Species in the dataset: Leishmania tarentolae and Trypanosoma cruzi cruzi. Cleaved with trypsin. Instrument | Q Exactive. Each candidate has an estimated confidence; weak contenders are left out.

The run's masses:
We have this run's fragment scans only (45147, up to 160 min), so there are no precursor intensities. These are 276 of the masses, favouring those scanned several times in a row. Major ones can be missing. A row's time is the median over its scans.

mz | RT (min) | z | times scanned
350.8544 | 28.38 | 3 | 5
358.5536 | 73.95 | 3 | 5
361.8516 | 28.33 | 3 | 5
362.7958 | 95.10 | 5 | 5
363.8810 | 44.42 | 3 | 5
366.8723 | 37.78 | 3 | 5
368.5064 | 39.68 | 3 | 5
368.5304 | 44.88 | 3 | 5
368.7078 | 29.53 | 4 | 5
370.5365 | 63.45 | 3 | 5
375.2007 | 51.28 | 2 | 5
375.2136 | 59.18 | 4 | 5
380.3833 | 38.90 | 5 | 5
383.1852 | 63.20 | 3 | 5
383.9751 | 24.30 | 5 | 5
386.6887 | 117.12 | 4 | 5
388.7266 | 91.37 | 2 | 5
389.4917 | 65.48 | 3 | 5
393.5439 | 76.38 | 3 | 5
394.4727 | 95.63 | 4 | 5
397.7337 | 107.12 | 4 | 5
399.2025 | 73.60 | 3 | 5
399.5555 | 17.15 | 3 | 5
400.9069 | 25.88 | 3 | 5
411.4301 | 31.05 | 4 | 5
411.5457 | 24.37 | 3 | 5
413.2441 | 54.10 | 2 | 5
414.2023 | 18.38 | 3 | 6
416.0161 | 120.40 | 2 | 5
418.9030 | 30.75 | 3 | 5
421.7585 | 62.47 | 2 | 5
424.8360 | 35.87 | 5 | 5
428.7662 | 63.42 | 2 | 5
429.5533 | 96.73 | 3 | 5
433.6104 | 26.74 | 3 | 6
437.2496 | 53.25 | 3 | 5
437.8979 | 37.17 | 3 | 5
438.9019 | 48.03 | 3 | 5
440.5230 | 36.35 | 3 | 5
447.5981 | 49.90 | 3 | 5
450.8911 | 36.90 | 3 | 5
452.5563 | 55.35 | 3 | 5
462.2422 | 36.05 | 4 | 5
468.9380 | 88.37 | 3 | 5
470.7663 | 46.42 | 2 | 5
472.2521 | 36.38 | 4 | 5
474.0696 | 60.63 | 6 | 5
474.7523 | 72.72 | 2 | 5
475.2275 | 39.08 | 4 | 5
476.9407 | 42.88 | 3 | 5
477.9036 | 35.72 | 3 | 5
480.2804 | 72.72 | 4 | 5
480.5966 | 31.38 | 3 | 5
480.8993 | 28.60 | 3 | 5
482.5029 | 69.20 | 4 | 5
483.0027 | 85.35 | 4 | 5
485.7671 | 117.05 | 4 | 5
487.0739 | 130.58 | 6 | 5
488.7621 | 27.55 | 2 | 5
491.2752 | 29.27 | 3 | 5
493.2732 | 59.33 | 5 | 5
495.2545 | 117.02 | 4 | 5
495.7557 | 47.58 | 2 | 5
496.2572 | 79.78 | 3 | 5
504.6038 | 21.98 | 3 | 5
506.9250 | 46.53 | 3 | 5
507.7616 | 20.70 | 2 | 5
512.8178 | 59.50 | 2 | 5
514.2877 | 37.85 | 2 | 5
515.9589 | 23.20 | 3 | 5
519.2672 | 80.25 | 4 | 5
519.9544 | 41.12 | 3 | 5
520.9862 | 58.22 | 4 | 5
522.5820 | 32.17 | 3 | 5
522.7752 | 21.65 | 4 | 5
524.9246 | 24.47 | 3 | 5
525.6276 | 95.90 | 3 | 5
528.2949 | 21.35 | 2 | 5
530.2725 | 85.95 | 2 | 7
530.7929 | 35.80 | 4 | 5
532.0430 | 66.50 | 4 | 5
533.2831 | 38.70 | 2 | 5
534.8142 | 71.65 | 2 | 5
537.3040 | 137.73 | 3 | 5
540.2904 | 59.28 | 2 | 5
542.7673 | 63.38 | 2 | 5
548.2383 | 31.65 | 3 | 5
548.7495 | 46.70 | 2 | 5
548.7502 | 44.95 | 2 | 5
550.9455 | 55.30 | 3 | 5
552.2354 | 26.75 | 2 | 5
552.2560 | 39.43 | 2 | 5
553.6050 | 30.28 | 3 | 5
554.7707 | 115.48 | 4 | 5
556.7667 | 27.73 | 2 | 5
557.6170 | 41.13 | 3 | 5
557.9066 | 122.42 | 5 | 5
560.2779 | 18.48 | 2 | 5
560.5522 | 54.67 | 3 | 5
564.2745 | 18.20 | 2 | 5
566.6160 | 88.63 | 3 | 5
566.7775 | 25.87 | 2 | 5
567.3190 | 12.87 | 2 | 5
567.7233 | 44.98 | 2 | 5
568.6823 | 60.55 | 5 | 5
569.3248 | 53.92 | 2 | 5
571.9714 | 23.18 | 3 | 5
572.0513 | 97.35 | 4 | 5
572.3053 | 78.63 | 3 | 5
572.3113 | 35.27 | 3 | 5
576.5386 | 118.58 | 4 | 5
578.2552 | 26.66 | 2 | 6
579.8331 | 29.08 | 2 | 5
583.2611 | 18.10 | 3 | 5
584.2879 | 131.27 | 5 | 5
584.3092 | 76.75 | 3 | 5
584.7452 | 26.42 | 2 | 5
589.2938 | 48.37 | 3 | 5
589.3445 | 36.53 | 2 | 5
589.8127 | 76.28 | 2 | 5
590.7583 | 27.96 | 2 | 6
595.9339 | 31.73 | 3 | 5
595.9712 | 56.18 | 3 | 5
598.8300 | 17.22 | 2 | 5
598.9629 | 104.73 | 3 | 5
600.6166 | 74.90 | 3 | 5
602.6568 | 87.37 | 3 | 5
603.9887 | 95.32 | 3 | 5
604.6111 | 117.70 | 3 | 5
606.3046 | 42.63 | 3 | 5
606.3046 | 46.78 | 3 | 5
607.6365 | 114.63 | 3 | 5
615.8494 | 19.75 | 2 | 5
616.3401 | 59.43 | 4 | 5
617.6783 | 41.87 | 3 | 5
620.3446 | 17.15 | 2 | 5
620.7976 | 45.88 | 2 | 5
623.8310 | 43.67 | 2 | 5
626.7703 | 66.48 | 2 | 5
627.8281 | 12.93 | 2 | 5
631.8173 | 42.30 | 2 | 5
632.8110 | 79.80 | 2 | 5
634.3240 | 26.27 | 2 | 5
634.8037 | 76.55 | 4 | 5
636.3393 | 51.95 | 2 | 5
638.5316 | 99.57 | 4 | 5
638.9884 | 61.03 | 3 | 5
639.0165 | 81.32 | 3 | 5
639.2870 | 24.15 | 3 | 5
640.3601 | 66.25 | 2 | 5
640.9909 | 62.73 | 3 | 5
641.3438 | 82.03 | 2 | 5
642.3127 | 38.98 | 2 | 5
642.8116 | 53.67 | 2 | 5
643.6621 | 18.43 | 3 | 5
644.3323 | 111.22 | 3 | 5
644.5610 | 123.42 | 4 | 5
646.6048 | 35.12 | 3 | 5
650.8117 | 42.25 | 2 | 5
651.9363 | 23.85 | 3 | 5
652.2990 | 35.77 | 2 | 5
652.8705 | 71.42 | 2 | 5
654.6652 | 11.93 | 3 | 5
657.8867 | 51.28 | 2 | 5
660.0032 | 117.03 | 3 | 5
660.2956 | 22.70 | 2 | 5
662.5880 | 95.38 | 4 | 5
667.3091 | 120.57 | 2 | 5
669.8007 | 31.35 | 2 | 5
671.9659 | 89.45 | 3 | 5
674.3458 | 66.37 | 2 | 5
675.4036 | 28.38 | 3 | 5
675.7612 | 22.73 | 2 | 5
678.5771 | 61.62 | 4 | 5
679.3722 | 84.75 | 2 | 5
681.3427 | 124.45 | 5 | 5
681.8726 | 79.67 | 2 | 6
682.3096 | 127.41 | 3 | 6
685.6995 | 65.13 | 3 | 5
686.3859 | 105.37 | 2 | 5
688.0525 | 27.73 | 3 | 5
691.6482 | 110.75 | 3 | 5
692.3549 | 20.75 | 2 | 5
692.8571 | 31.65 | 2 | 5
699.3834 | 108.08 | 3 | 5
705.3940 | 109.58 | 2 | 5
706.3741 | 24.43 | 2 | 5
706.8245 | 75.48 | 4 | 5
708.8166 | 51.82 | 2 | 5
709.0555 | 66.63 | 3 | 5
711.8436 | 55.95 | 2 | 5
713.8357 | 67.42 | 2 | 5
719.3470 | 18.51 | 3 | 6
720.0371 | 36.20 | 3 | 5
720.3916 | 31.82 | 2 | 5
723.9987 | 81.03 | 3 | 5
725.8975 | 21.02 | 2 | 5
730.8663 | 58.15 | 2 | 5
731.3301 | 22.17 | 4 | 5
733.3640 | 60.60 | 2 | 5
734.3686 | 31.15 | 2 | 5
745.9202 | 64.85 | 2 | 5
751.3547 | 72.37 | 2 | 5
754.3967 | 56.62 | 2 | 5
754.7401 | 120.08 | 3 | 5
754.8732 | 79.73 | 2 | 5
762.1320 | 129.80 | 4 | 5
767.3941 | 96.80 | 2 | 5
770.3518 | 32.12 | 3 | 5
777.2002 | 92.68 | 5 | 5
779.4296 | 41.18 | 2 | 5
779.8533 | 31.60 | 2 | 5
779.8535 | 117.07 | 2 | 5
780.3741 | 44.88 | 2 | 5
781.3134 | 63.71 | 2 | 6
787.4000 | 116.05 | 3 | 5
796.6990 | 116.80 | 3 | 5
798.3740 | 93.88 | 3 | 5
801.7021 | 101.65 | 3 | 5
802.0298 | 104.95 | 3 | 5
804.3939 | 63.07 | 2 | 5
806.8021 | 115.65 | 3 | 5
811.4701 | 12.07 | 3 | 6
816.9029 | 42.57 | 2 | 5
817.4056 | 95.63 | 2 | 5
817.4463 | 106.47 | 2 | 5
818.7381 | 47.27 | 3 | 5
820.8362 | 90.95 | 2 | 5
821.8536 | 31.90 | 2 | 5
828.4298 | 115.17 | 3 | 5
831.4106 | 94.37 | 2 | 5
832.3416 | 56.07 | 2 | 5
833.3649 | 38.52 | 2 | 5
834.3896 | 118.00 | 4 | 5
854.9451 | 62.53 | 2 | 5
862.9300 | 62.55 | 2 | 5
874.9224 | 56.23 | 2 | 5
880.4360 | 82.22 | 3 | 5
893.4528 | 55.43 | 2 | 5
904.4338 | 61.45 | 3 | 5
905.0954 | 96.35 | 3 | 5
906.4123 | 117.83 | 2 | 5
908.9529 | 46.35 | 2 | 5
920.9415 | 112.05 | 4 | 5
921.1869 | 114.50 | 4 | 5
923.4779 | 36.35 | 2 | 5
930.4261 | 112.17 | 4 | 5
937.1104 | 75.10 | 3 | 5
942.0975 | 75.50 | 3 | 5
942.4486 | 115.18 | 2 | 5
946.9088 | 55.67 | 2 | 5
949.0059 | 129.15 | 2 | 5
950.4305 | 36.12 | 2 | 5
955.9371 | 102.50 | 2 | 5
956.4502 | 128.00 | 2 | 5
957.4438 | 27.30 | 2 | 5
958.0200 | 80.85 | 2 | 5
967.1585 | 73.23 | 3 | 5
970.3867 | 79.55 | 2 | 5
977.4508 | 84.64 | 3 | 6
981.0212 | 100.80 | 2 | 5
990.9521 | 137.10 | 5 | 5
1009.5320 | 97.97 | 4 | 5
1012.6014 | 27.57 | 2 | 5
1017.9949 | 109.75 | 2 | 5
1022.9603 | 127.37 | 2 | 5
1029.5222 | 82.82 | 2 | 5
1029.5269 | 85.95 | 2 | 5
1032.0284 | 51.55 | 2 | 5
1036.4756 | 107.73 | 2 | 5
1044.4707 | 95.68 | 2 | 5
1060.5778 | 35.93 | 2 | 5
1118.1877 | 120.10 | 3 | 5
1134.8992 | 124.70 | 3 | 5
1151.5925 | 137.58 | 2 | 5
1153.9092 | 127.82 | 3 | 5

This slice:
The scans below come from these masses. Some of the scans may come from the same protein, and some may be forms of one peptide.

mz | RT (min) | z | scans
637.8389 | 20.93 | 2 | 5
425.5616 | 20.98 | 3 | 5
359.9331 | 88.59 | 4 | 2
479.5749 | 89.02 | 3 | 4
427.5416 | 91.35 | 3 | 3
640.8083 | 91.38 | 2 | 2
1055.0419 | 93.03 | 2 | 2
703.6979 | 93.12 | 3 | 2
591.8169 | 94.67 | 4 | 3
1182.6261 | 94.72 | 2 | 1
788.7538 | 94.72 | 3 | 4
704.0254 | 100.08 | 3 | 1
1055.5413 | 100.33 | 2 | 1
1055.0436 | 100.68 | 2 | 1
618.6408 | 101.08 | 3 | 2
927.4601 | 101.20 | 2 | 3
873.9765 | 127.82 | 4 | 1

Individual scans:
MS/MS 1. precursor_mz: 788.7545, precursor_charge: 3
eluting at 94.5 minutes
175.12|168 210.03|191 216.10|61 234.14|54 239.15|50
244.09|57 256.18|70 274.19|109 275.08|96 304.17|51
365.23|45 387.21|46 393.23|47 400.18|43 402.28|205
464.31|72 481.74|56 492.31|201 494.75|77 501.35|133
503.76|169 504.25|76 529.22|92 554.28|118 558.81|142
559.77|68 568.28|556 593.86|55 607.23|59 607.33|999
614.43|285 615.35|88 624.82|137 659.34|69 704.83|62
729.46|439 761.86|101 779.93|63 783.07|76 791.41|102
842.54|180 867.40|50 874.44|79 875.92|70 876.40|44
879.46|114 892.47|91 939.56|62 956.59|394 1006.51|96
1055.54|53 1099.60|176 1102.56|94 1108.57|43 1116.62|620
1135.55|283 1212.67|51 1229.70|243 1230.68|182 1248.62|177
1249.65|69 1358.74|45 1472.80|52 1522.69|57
Top candidate: VRHVDPSTNELC[+57.0215]NLDLVKVR - very high, 99%
From: Uncharacterized protein (ECC02_002258, A0A7J6YD64, Trypanosoma cruzi)
Assignments:
ion	m/z
y1	175.12
int TN	216.10
b2-NH3	239.15
int NE	244.09
b2	256.18
y2	274.19
int C[+57.0215]N	275.08
b5^2+	304.17
y6^2+	365.23
b7-H2O^2+	387.21
b3	393.23
int PSTN	400.18
y3	402.28
a4	464.31
b4	492.31
b9-H2O^2+	494.75
y4	501.35
b9^2+	503.76
int PSTNE	529.22
y9^2+	558.81
b10-NH3^2+	559.77
b10^2+	568.28
b5	607.33
y5	614.43
y10^2+	615.35
b11^2+	624.82
b12^2+	704.83
y6	729.46
b13^2+	761.86
parent-NH3^3+	783.07
b7	791.41
y7	842.54
b15-NH3^2+	867.40
b8-H2O	874.44
b15^2+	875.92
y15^2+	879.46
b8	892.47
y8-NH3	939.56
y8	956.59
b9	1006.51
y9-NH3	1099.60
y9	1116.62
b10	1135.55
y10-NH3	1212.67
y10	1229.70
y11	1358.74
y12	1472.80

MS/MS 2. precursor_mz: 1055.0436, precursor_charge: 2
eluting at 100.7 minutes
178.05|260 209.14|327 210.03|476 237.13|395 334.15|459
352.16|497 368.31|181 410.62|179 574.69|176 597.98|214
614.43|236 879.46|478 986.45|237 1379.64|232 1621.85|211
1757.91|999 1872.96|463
Relative to scan 1, this peptide measures about 255.17 Da lighter. Shared peaks include that scan's y5 and y15^2+. Moved by the same mass: that scan's b4 to 237.13 (b2 here), b5 to 352.16 (b3 here).
Top candidate: HVDPSTNELC[+57.0215]NLDLVKVR - low, 60%; alternatively none of these - low, 40%
From: Uncharacterized protein (ECC02_002258, A0A7J6YD64, Trypanosoma cruzi), if the peptide is right
Assignments:
ion	m/z
a2	209.14
b2	237.13
b3-H2O	334.15
b3	352.16
y5	614.43
y15^2+	879.46
y15	1757.91
y16	1872.96

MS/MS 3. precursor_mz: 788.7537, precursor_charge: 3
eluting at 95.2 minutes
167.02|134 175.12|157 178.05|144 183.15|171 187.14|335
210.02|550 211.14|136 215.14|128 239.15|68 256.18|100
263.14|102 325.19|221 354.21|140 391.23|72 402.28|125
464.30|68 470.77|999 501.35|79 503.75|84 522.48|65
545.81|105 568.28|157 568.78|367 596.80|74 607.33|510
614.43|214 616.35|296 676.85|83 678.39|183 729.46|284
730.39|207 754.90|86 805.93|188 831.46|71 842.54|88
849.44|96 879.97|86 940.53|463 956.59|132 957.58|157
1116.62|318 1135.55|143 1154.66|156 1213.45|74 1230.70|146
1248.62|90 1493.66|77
Same precursor as scan 1. The peaks in common include scan 1's y1, y3, y4, y5, y6, y7, y8 and y9.
Top candidate: VRHVDPSTNELC[+57.0215]NLDLVKVR - very high, 99%
From: Uncharacterized protein (ECC02_002258, A0A7J6YD64, Trypanosoma cruzi)
Assignments:
ion	m/z
y1	175.12
b2-NH3	239.15
b2	256.18
y3	402.28
y4	501.35
b9^2+	503.75
b10^2+	568.28
b5	607.33
y5	614.43
y6	729.46
y7	842.54
y8	956.59
y9	1116.62
b10	1135.55
b11	1248.62

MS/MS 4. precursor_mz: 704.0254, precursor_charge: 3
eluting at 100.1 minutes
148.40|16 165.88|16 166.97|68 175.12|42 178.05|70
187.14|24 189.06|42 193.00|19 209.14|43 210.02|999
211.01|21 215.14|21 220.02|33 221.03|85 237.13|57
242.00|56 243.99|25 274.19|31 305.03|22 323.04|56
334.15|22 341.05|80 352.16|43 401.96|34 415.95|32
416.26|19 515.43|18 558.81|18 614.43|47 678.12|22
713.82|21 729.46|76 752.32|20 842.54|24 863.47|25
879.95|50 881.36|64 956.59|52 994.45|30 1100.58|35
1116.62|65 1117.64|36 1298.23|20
Compared with scan 3, this peptide measures about 254.18 Da lighter. Shared peaks include that scan's y1, y5, y6, y7, y8 and y9. Moved by the same mass: scan 3's b10 to 881.36 (b8 here), b11 to 994.45 (b9 here).
Top candidate: HVDPSTN[+0.9840]ELC[+57.0215]NLDLVKVR - high, 95%
From: Uncharacterized protein (ECC02_002258, A0A7J6YD64, Trypanosoma cruzi)
Assignments:
ion	m/z
y1	175.12
a2	209.14
b2	237.13
y2	274.19
b3-H2O	334.15
b3	352.16
y9^2+	558.81
y5	614.43
y6	729.46
b7	752.32
y7	842.54
y15^2+	879.95
b8	881.36
y8	956.59
b9	994.45
y9	1116.62

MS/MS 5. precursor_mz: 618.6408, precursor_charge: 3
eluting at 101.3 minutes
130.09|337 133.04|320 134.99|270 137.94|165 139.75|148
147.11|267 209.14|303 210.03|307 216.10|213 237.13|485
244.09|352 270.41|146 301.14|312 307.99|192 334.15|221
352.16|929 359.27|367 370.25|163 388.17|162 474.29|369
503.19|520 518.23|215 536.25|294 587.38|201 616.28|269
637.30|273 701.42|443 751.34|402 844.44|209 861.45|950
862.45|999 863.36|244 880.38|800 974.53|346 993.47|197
Top candidate: HVDPSTNELC[+57.0215]NLDLVK - very high, 99%
From: Uncharacterized protein (ECC02_002258, A0A7J6YD64, Trypanosoma cruzi)
Assignments:
ion	m/z
y1-NH3	130.09
C(cam) immonium	133.04
y1	147.11
a2	209.14
int TN	216.10
b2	237.13
int NE	244.09
b3-H2O	334.15
b3	352.16
y3	359.27
int LC[+57.0215]N	388.17
y4	474.29
int C[+57.0215]NLD	503.19
b5-H2O	518.23
b5	536.25
y5	587.38
b6	637.30
y6	701.42
b7	751.34
y7	861.45
y7 isotope	862.45
b8-NH3	863.36
b8	880.38
y8	974.53
b9	993.47

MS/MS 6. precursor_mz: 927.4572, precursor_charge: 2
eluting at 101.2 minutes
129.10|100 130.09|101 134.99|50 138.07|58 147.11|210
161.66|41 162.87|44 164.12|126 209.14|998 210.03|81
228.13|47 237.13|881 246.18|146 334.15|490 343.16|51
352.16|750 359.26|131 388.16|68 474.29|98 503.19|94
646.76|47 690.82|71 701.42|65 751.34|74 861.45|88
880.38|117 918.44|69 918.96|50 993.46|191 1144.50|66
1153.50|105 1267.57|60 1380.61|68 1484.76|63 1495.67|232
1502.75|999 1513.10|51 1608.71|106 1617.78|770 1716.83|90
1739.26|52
The same neutral mass as scan 5, at another charge and at about the same time. The peaks in common include that scan's b7, b8, b9, y1, y3, y4, y6 and y7.
Top candidate: HVDPSTNELC[+57.0215]NLDLVK - very high, 99%
From: Uncharacterized protein (ECC02_002258, A0A7J6YD64, Trypanosoma cruzi)
Assignments:
ion	m/z
y1-H2O	129.10
y1-NH3	130.09
y1	147.11
a2	209.14
int NL	228.13
b2	237.13
y2	246.18
b3-H2O	334.15
int NLD	343.16
b3	352.16
y3	359.26
y4	474.29
int C[+57.0215]NLD	503.19
b12^2+	690.82
y6	701.42
b7	751.34
y7	861.45
b8	880.38
parent-H2O^2+	918.44
b9	993.46
b10	1153.50
b12	1380.61
b13	1495.67
y13	1502.75
b14	1608.71
y14	1617.78
y15	1716.83

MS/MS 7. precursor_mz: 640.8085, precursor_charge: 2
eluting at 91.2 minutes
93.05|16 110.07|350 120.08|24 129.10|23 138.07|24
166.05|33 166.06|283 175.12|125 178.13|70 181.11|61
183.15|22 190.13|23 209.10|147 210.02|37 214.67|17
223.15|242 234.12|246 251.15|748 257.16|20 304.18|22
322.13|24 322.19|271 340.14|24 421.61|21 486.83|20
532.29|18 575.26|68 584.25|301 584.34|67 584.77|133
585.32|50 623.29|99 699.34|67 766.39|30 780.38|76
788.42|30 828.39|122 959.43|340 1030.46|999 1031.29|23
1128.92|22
Top candidate: LHAMEDYFVR - very high, 99%
From: Uncharacterized protein (ECC02_002258, A0A7J6YD64, Trypanosoma cruzi)
Assignments:
ion	m/z
H immonium	110.07
F immonium	120.08
y1	175.12
int HA-CO	181.11
int HA	209.10
a2	223.15
b2	251.15
y2-NH3	257.16
b3-H2O	304.18
b3	322.19
y9-H2O^2+	575.26
y5	699.34
y6	828.39
y7	959.43
y8	1030.46

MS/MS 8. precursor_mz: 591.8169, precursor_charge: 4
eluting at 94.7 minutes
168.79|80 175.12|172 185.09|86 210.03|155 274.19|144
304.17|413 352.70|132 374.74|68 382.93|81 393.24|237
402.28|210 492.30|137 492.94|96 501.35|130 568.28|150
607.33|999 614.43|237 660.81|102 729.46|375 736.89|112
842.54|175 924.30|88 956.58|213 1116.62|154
Same neutral mass as scan 3, in a different charge state. The peaks in common include that scan's y1, y3, y4, y5, y6, y7, y8 and y9.
Top candidate: VRHVDPSTNELC[+57.0215]NLDLVKVR - very high, 99%
From: Uncharacterized protein (ECC02_002258, A0A7J6YD64, Trypanosoma cruzi)
Assignments:
ion	m/z
y1	175.12
int PS	185.09
y2	274.19
b5^2+	304.17
b6^2+	352.70
b3	393.24
y3	402.28
b4	492.30
y4	501.35
b10^2+	568.28
b5	607.33
y5	614.43
y6	729.46
y12^2+	736.89
y7	842.54
y8	956.58
y9	1116.62

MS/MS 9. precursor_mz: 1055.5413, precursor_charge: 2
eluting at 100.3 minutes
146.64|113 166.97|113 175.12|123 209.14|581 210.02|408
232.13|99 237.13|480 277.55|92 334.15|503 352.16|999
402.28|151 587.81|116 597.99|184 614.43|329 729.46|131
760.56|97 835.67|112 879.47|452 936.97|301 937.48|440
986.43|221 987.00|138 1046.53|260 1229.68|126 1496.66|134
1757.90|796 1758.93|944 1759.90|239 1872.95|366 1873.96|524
Top candidate: HVDPSTNELC[+57.0215]NLDLVKVR as its M+1 isotope - high, 90%
From: Uncharacterized protein (ECC02_002258, A0A7J6YD64, Trypanosoma cruzi)
Assignments:
ion	m/z
y1	175.12
a2	209.14
b2	237.13
b3-H2O	334.15
b3	352.16
y3	402.28
y5	614.43
y6	729.46
y15^2+	879.47
y16^2+	936.97
y16^2+ isotope	937.48
parent-NH3^2+	1046.53
y15	1757.90
y16	1872.95
y16 isotope	1873.96

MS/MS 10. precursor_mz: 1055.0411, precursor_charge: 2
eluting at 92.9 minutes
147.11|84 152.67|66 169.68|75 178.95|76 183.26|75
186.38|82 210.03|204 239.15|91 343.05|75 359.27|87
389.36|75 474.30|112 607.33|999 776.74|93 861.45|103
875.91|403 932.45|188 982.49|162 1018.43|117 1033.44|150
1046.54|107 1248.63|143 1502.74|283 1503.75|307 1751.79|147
Relative to scan 5, the neutral mass is about 255.17 Da heavier. Recurring here: that scan's y1, y3, y4 and y7. Moved by the same mass: that scan's b3 to 607.33 (b5 here), b9 to 1248.63 (b11 here).
Top candidate: VRHVDPSTNELC[+57.0215]NLDLVK - high, 90%
From: Uncharacterized protein (ECC02_002258, A0A7J6YD64, Trypanosoma cruzi)
Assignments:
ion	m/z
y1	147.11
b2-NH3	239.15
y3	359.27
y4	474.30
b5	607.33
y7	861.45
b15^2+	875.91
b16^2+	932.45
parent-NH3^2+	1046.54
b11	1248.63
y13	1502.74
y13 isotope	1503.75

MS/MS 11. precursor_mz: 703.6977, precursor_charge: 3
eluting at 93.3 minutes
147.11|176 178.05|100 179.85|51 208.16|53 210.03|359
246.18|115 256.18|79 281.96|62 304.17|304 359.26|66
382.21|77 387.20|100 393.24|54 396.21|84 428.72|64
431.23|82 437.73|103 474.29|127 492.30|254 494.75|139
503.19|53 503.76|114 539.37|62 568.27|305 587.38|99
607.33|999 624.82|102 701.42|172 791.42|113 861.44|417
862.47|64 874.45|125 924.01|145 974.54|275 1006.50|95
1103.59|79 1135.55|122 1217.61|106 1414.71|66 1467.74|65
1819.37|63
The same neutral mass as scan 10, in a different charge state and at about the same time. Shared peaks include that scan's b5, y1, y3, y4 and y7.
Top candidate: VRHVDPSTNELC[+57.0215]NLDLVK - very high, 99%
From: Uncharacterized protein (ECC02_002258, A0A7J6YD64, Trypanosoma cruzi)
Assignments:
ion	m/z
y1	147.11
y2	246.18
b2	256.18
b5^2+	304.17
y3	359.26
b7-H2O^2+	387.20
b3	393.24
b7^2+	396.21
y7^2+	431.23
b8-H2O^2+	437.73
y4	474.29
b4	492.30
b9-H2O^2+	494.75
int C[+57.0215]NLD	503.19
b9^2+	503.76
b10^2+	568.27
y5	587.38
b5	607.33
b11^2+	624.82
y6	701.42
b7	791.42
y7	861.44
b8-H2O	874.45
y8	974.54
b9	1006.50
b10	1135.55
y10	1217.61

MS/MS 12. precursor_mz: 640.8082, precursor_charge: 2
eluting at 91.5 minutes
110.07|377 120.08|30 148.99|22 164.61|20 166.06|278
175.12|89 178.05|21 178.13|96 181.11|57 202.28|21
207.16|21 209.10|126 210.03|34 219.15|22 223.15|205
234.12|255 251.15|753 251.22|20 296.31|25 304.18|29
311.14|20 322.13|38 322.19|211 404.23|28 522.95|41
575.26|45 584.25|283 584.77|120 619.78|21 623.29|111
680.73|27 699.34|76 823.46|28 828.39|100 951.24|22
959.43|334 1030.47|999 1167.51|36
The same precursor as scan 7 and at about the same time. The peaks in common include scan 7's b2, b3, y1, y5, y6, y7 and y8.
Top candidate: LHAMEDYFVR - very high, 99%
From: Uncharacterized protein (ECC02_002258, A0A7J6YD64, Trypanosoma cruzi)
Assignments:
ion	m/z
H immonium	110.07
F immonium	120.08
y1	175.12
int HA-CO	181.11
int HA	209.10
a2	223.15
b2	251.15
b3-H2O	304.18
int YF	311.14
b3	322.19
y3-NH3	404.23
y9-H2O^2+	575.26
y5	699.34
y6	828.39
y7	959.43
y8	1030.47

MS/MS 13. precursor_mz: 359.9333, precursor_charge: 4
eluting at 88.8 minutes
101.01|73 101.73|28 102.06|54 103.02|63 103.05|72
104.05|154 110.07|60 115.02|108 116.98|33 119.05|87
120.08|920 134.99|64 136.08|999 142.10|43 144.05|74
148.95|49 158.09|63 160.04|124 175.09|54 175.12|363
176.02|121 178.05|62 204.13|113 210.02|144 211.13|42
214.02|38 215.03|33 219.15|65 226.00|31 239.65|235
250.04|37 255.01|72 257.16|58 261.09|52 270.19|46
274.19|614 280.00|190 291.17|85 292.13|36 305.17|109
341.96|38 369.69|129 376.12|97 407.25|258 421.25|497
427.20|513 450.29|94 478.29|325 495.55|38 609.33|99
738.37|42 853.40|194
Relative to scan 7, the neutral mass is about 156.10 Da heavier. Shared peaks include scan 7's y1. Moved by the same mass: that scan's b2 to 407.25 (b3 here), b3 to 478.29 (b4 here).
Top candidate: RLHAMEDYFVR - very high, 99%
From: Uncharacterized protein (ECC02_002258, A0A7J6YD64, Trypanosoma cruzi)
Assignments:
ion	m/z
E immonium	102.06
M immonium	104.05
H immonium	110.07
F immonium	120.08
Y immonium	136.08
y1-NH3	158.09
y1	175.12
b3^2+	204.13
y3^2+	211.13
b4^2+	239.65
y2-NH3	257.16
int ME	261.09
b2	270.19
y2	274.19
b5^2+	305.17
b6^2+	369.69
int MED	376.12
b3	407.25
y3	421.25
b7^2+	427.20
a4	450.29
b4	478.29
b5	609.33
b6	738.37
b7	853.40

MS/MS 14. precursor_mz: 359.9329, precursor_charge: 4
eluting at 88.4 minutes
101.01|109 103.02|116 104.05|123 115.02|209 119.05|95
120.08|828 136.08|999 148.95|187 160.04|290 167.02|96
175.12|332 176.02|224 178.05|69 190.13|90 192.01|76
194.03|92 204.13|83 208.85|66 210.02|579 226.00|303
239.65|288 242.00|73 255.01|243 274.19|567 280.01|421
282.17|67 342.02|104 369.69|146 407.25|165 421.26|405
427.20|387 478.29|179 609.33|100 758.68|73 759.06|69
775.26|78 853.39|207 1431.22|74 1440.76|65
Same precursor as scan 13 and at about the same time. Recurring here: that scan's b4^2+, b5, b6^2+, b7, b7^2+, y1, y2 and y3.
Top candidate: RLHAMEDYFVR - very high, 99%
From: Uncharacterized protein (ECC02_002258, A0A7J6YD64, Trypanosoma cruzi)
Assignments:
ion	m/z
M immonium	104.05
F immonium	120.08
Y immonium	136.08
y1	175.12
b3^2+	204.13
b4^2+	239.65
y2	274.19
b6^2+	369.69
b3	407.25
y3	421.26
b7^2+	427.20
b4	478.29
b5	609.33
b7	853.39

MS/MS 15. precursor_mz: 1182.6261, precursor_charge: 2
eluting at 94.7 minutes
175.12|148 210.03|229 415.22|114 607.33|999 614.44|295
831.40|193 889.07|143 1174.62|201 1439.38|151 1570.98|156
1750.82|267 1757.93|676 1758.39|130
Same neutral mass as scan 8, in a different charge state and at about the same time. The peaks in common include scan 8's b5, y1 and y5.
Top candidate: VRHVDPSTNELC[+57.0215]NLDLVKVR - low, 60%; alternatively none of these - low, 40%
From: Uncharacterized protein (ECC02_002258, A0A7J6YD64, Trypanosoma cruzi), if the peptide is right
Assignments:
ion	m/z
y1	175.12
b5	607.33
y5	614.44
b15	1750.82
y15	1757.93

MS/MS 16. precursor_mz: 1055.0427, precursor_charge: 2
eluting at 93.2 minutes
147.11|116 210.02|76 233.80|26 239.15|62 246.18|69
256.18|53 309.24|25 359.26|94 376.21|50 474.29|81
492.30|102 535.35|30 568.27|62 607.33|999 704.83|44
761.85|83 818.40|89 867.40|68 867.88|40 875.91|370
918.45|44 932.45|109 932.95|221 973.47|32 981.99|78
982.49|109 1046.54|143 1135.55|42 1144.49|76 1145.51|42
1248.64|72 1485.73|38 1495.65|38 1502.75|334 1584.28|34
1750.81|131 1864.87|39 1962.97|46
Same neutral mass as scan 11, at another charge and at about the same time. The peaks in common include scan 11's b4, b5, b10, b10^2+, y1, y2, y3 and y4.
Top candidate: VRHVDPSTNELC[+57.0215]NLDLVK - very high, 99%
From: Uncharacterized protein (ECC02_002258, A0A7J6YD64, Trypanosoma cruzi)
Assignments:
ion	m/z
y1	147.11
b2-NH3	239.15
y2	246.18
b2	256.18
y3	359.26
b3-NH3	376.21
y4	474.29
b4	492.30
b10^2+	568.27
b5	607.33
b12^2+	704.83
b13^2+	761.85
b14^2+	818.40
b15-NH3^2+	867.40
b15^2+	875.91
y16-H2O^2+	918.45
b16^2+	932.45
b16^2+ isotope	932.95
b17-NH3^2+	973.47
b17^2+	981.99
b17^2+ isotope	982.49
parent-NH3^2+	1046.54
b10	1135.55
b11	1248.64
y13-NH3	1485.73
y13	1502.75
b15	1750.81
b17	1962.97

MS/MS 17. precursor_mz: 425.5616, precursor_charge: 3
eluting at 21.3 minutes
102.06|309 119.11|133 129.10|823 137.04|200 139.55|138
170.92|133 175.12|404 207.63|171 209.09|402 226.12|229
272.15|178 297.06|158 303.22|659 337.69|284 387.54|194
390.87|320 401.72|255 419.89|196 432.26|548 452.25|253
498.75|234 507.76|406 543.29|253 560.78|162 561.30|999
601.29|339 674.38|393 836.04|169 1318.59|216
Top candidate: NKETGALEEKR - very high, 98%
From: Uncharacterized protein (ECC02_002258, A0A7J6YD64, Trypanosoma cruzi)
Assignments:
ion	m/z
E immonium	102.06
y1	175.12
y3-H2O^2+	207.63
b2-NH3	226.12
y4-H2O^2+	272.15
y2	303.22
y5^2+	337.69
y10^3+	387.54
y7^2+	401.72
parent-NH3^3+	419.89
y3	432.26
y8^2+	452.25
y9-H2O^2+	507.76
y4-H2O	543.29
y4	561.30
b6	601.29
y5	674.38

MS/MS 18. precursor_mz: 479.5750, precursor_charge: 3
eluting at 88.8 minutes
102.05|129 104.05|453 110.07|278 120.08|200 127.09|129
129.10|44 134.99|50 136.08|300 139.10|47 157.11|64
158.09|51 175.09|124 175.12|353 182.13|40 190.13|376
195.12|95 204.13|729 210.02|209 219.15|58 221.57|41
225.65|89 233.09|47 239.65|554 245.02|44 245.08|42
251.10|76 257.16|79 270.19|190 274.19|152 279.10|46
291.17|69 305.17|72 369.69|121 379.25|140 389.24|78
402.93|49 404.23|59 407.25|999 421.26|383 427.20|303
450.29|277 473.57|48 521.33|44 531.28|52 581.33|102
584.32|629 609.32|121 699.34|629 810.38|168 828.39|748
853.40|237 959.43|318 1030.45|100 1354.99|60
Same neutral mass as scan 14, in a different charge state and at about the same time. Recurring here: that scan's b4^2+, b5, b6^2+, b7, b7^2+, y1, y2 and y3.
Top candidate: RLHAMEDYFVR - very high, 99%
From: Uncharacterized protein (ECC02_002258, A0A7J6YD64, Trypanosoma cruzi)
Assignments:
ion	m/z
E immonium	102.05
M immonium	104.05
H immonium	110.07
F immonium	120.08
b2-NH3^2+	127.09
Y immonium	136.08
y1-H2O	157.11
y1-NH3	158.09
y1	175.12
b3-H2O^2+	195.12
b3^2+	204.13
b4^2+	239.65
int ED	245.08
int DY-CO	251.10
y2-NH3	257.16
b2	270.19
y2	274.19
int DY	279.10
b5^2+	305.17
b6^2+	369.69
a3	379.25
b3-H2O	389.24
y3-NH3	404.23
b3	407.25
y3	421.26
b7^2+	427.20
parent-H2O^3+	473.57
a5	581.33
y4	584.32
b5	609.32
y5	699.34
y6-H2O	810.38
y6	828.39
b7	853.40
y7	959.43

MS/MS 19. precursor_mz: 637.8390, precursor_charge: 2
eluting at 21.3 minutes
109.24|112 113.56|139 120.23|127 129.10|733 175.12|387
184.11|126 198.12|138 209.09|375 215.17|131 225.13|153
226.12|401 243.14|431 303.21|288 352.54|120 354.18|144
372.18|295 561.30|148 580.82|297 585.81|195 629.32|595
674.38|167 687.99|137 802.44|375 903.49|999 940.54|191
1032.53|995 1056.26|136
The same neutral mass as scan 17, in a different charge state and at about the same time. The peaks in common include that scan's y1, y2, y4 and y5.
Top candidate: NKETGALEEKR - very high, 99%
From: Uncharacterized protein (ECC02_002258, A0A7J6YD64, Trypanosoma cruzi)
Assignments:
ion	m/z
y1	175.12
b2-H2O	225.13
b2-NH3	226.12
b2	243.14
y2	303.21
b3-H2O	354.18
b3	372.18
y4	561.30
y10^2+	580.82
parent-NH3^2+	629.32
y5	674.38
y7	802.44
y8	903.49
y9	1032.53

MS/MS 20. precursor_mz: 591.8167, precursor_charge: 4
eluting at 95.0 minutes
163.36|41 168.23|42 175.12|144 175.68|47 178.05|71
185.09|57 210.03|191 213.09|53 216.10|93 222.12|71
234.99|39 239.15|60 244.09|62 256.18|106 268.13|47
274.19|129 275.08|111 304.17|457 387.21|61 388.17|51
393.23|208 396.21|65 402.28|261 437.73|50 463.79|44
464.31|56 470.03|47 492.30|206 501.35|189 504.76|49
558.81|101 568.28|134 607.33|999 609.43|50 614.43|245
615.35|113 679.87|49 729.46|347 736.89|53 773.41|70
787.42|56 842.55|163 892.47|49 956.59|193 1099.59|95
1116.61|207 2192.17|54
Same precursor as scan 8 and at about the same time. Recurring here: that scan's y3, y4, y5, y6, y7, y8, y9 and y12^2+.
Top candidate: VRHVDPSTNELC[+57.0215]NLDLVKVR - very high, 99%
From: Uncharacterized protein (ECC02_002258, A0A7J6YD64, Trypanosoma cruzi)
Assignments:
ion	m/z
y1	175.12
int PS	185.09
int TN	216.10
b2-NH3	239.15
int NE	244.09
b2	256.18
y2	274.19
int C[+57.0215]N	275.08
b5^2+	304.17
b7-H2O^2+	387.21
int LC[+57.0215]N	388.17
b3	393.23
b7^2+	396.21
y3	402.28
b8-H2O^2+	437.73
a4	464.31
b4	492.30
y4	501.35
y9^2+	558.81
b10^2+	568.28
b5	607.33
y5	614.43
y10^2+	615.35
y11^2+	679.87
y6	729.46
y12^2+	736.89
b7-H2O	773.41
y13^2+	787.42
y7	842.55
b8	892.47
y8	956.59
y9-NH3	1099.59
y9	1116.61

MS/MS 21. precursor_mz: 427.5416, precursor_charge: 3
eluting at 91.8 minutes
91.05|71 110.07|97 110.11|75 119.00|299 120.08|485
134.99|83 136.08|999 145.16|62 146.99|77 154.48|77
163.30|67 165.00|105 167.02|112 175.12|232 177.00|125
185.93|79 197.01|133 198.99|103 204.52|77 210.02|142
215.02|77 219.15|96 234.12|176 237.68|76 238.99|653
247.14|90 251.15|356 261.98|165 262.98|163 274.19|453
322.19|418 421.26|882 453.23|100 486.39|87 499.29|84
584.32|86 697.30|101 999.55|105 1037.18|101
The same neutral mass as scan 7, at another charge. Shared peaks include that scan's b2, b3 and y1.
Top candidate: LHAMEDYFVR - very high, 99%
From: Uncharacterized protein (ECC02_002258, A0A7J6YD64, Trypanosoma cruzi)
Assignments:
ion	m/z
H immonium	110.07
F immonium	120.08
Y immonium	136.08
y1	175.12
int FV-CO	219.15
int FV	247.14
b2	251.15
y2	274.19
b3	322.19
y3	421.26
b4	453.23
y4	584.32
b6	697.30

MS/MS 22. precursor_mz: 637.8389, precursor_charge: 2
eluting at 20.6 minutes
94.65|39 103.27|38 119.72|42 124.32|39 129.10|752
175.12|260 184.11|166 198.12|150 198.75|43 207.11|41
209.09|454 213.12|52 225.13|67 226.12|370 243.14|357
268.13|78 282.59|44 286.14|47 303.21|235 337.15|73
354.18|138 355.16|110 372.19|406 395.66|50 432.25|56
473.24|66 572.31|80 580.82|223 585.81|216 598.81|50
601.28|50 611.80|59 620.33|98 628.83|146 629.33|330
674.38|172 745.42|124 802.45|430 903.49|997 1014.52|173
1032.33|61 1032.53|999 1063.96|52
Same precursor as scan 19. The peaks in common include scan 19's b3, y1, y2, y5, y7, y8, y9 and y10^2+.
Top candidate: NKETGALEEKR - very high, 99%
From: Uncharacterized protein (ECC02_002258, A0A7J6YD64, Trypanosoma cruzi)
Assignments:
ion	m/z
y1	175.12
b2-H2O	225.13
b2-NH3	226.12
b2	243.14
y2	303.21
b3-H2O	354.18
b3-NH3	355.16
b3	372.19
y3	432.25
b4	473.24
y10-NH3^2+	572.31
y10^2+	580.82
b6	601.28
parent-H2O^2+	628.83
parent-NH3^2+	629.33
y5	674.38
y6	745.42
y7	802.45
y8	903.49
y9-H2O	1014.52
y9	1032.53

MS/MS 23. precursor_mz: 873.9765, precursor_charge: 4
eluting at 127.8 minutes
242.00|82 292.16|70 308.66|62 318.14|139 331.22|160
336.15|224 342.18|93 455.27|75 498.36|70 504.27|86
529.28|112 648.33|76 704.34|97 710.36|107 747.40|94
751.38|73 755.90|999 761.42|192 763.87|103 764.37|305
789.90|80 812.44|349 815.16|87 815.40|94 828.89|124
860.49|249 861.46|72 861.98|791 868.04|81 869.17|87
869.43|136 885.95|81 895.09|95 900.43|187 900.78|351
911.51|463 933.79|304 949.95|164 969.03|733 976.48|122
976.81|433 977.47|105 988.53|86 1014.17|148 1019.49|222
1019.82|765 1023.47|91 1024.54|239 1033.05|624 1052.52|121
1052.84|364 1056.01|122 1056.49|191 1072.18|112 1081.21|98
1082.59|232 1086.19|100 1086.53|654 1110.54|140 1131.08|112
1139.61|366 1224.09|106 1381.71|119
Top candidate: YKNEIIVQNINVQDVVIPASETRPEQVLQR - high, 90%
From: Uncharacterized protein (ECC02_002258, A0A7J6YD64, Trypanosoma cruzi)
Assignments:
ion	m/z
b2	292.16
int VQN	342.18
y13^3+	504.27
b5	648.33
y13-NH3^2+	747.40
y13^2+	755.90
b6	761.42
y14^2+	812.44
b7	860.49
y15^2+	861.98
y16^2+	911.51
y17^2+	969.03
y18-NH3^2+	1024.54
y18^2+	1033.05
y19^2+	1082.59
y20^2+	1139.61

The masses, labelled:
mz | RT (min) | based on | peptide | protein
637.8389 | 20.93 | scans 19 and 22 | NKETGALEEKR | Uncharacterized protein (A0A7J6YD64)
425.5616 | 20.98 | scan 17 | NKETGALEEKR | Uncharacterized protein (A0A7J6YD64)
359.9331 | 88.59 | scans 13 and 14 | RLHAMEDYFVR | Uncharacterized protein (A0A7J6YD64)
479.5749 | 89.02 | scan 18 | RLHAMEDYFVR | Uncharacterized protein (A0A7J6YD64)
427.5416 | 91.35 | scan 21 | LHAMEDYFVR | Uncharacterized protein (A0A7J6YD64)
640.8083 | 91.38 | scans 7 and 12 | LHAMEDYFVR | Uncharacterized protein (A0A7J6YD64)
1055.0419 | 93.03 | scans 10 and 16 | VRHVDPSTNELC[+57.0215]NLDLVK | Uncharacterized protein (A0A7J6YD64)
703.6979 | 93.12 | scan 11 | VRHVDPSTNELC[+57.0215]NLDLVK | Uncharacterized protein (A0A7J6YD64)
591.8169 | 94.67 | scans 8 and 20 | VRHVDPSTNELC[+57.0215]NLDLVKVR | Uncharacterized protein (A0A7J6YD64)
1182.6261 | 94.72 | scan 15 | VRHVDPSTNELC[+57.0215]NLDLVKVR (uncertain) | Uncharacterized protein (A0A7J6YD64), if the peptide is right
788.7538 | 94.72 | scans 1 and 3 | VRHVDPSTNELC[+57.0215]NLDLVKVR | Uncharacterized protein (A0A7J6YD64)
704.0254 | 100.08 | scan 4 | HVDPSTN[+0.9840]ELC[+57.0215]NLDLVKVR | Uncharacterized protein (A0A7J6YD64)
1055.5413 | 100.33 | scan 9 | HVDPSTNELC[+57.0215]NLDLVKVR as its M+1 isotope | Uncharacterized protein (A0A7J6YD64)
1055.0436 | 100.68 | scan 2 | HVDPSTNELC[+57.0215]NLDLVKVR (uncertain) | Uncharacterized protein (A0A7J6YD64), if the peptide is right
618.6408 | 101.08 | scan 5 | HVDPSTNELC[+57.0215]NLDLVK | Uncharacterized protein (A0A7J6YD64)
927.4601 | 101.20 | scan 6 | HVDPSTNELC[+57.0215]NLDLVK | Uncharacterized protein (A0A7J6YD64)
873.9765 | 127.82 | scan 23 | YKNEIIVQNINVQDVVIPASETRPEQVLQR | Uncharacterized protein (A0A7J6YD64)

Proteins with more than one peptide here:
- Scans 1, 3, 4, 5, 6, 7, 8, 9, 10, 11, 12, 13, 14, 16, 17, 18, 19, 20, 21, 22 and 23: 8 peptides of Uncharacterized protein (ECC02_002258, A0A7J6YD64, Trypanosoma cruzi). These scans cover residues 137-166, 175-205 and 255-265 of its 377 residues. Scans 2 and 15 may belong here too.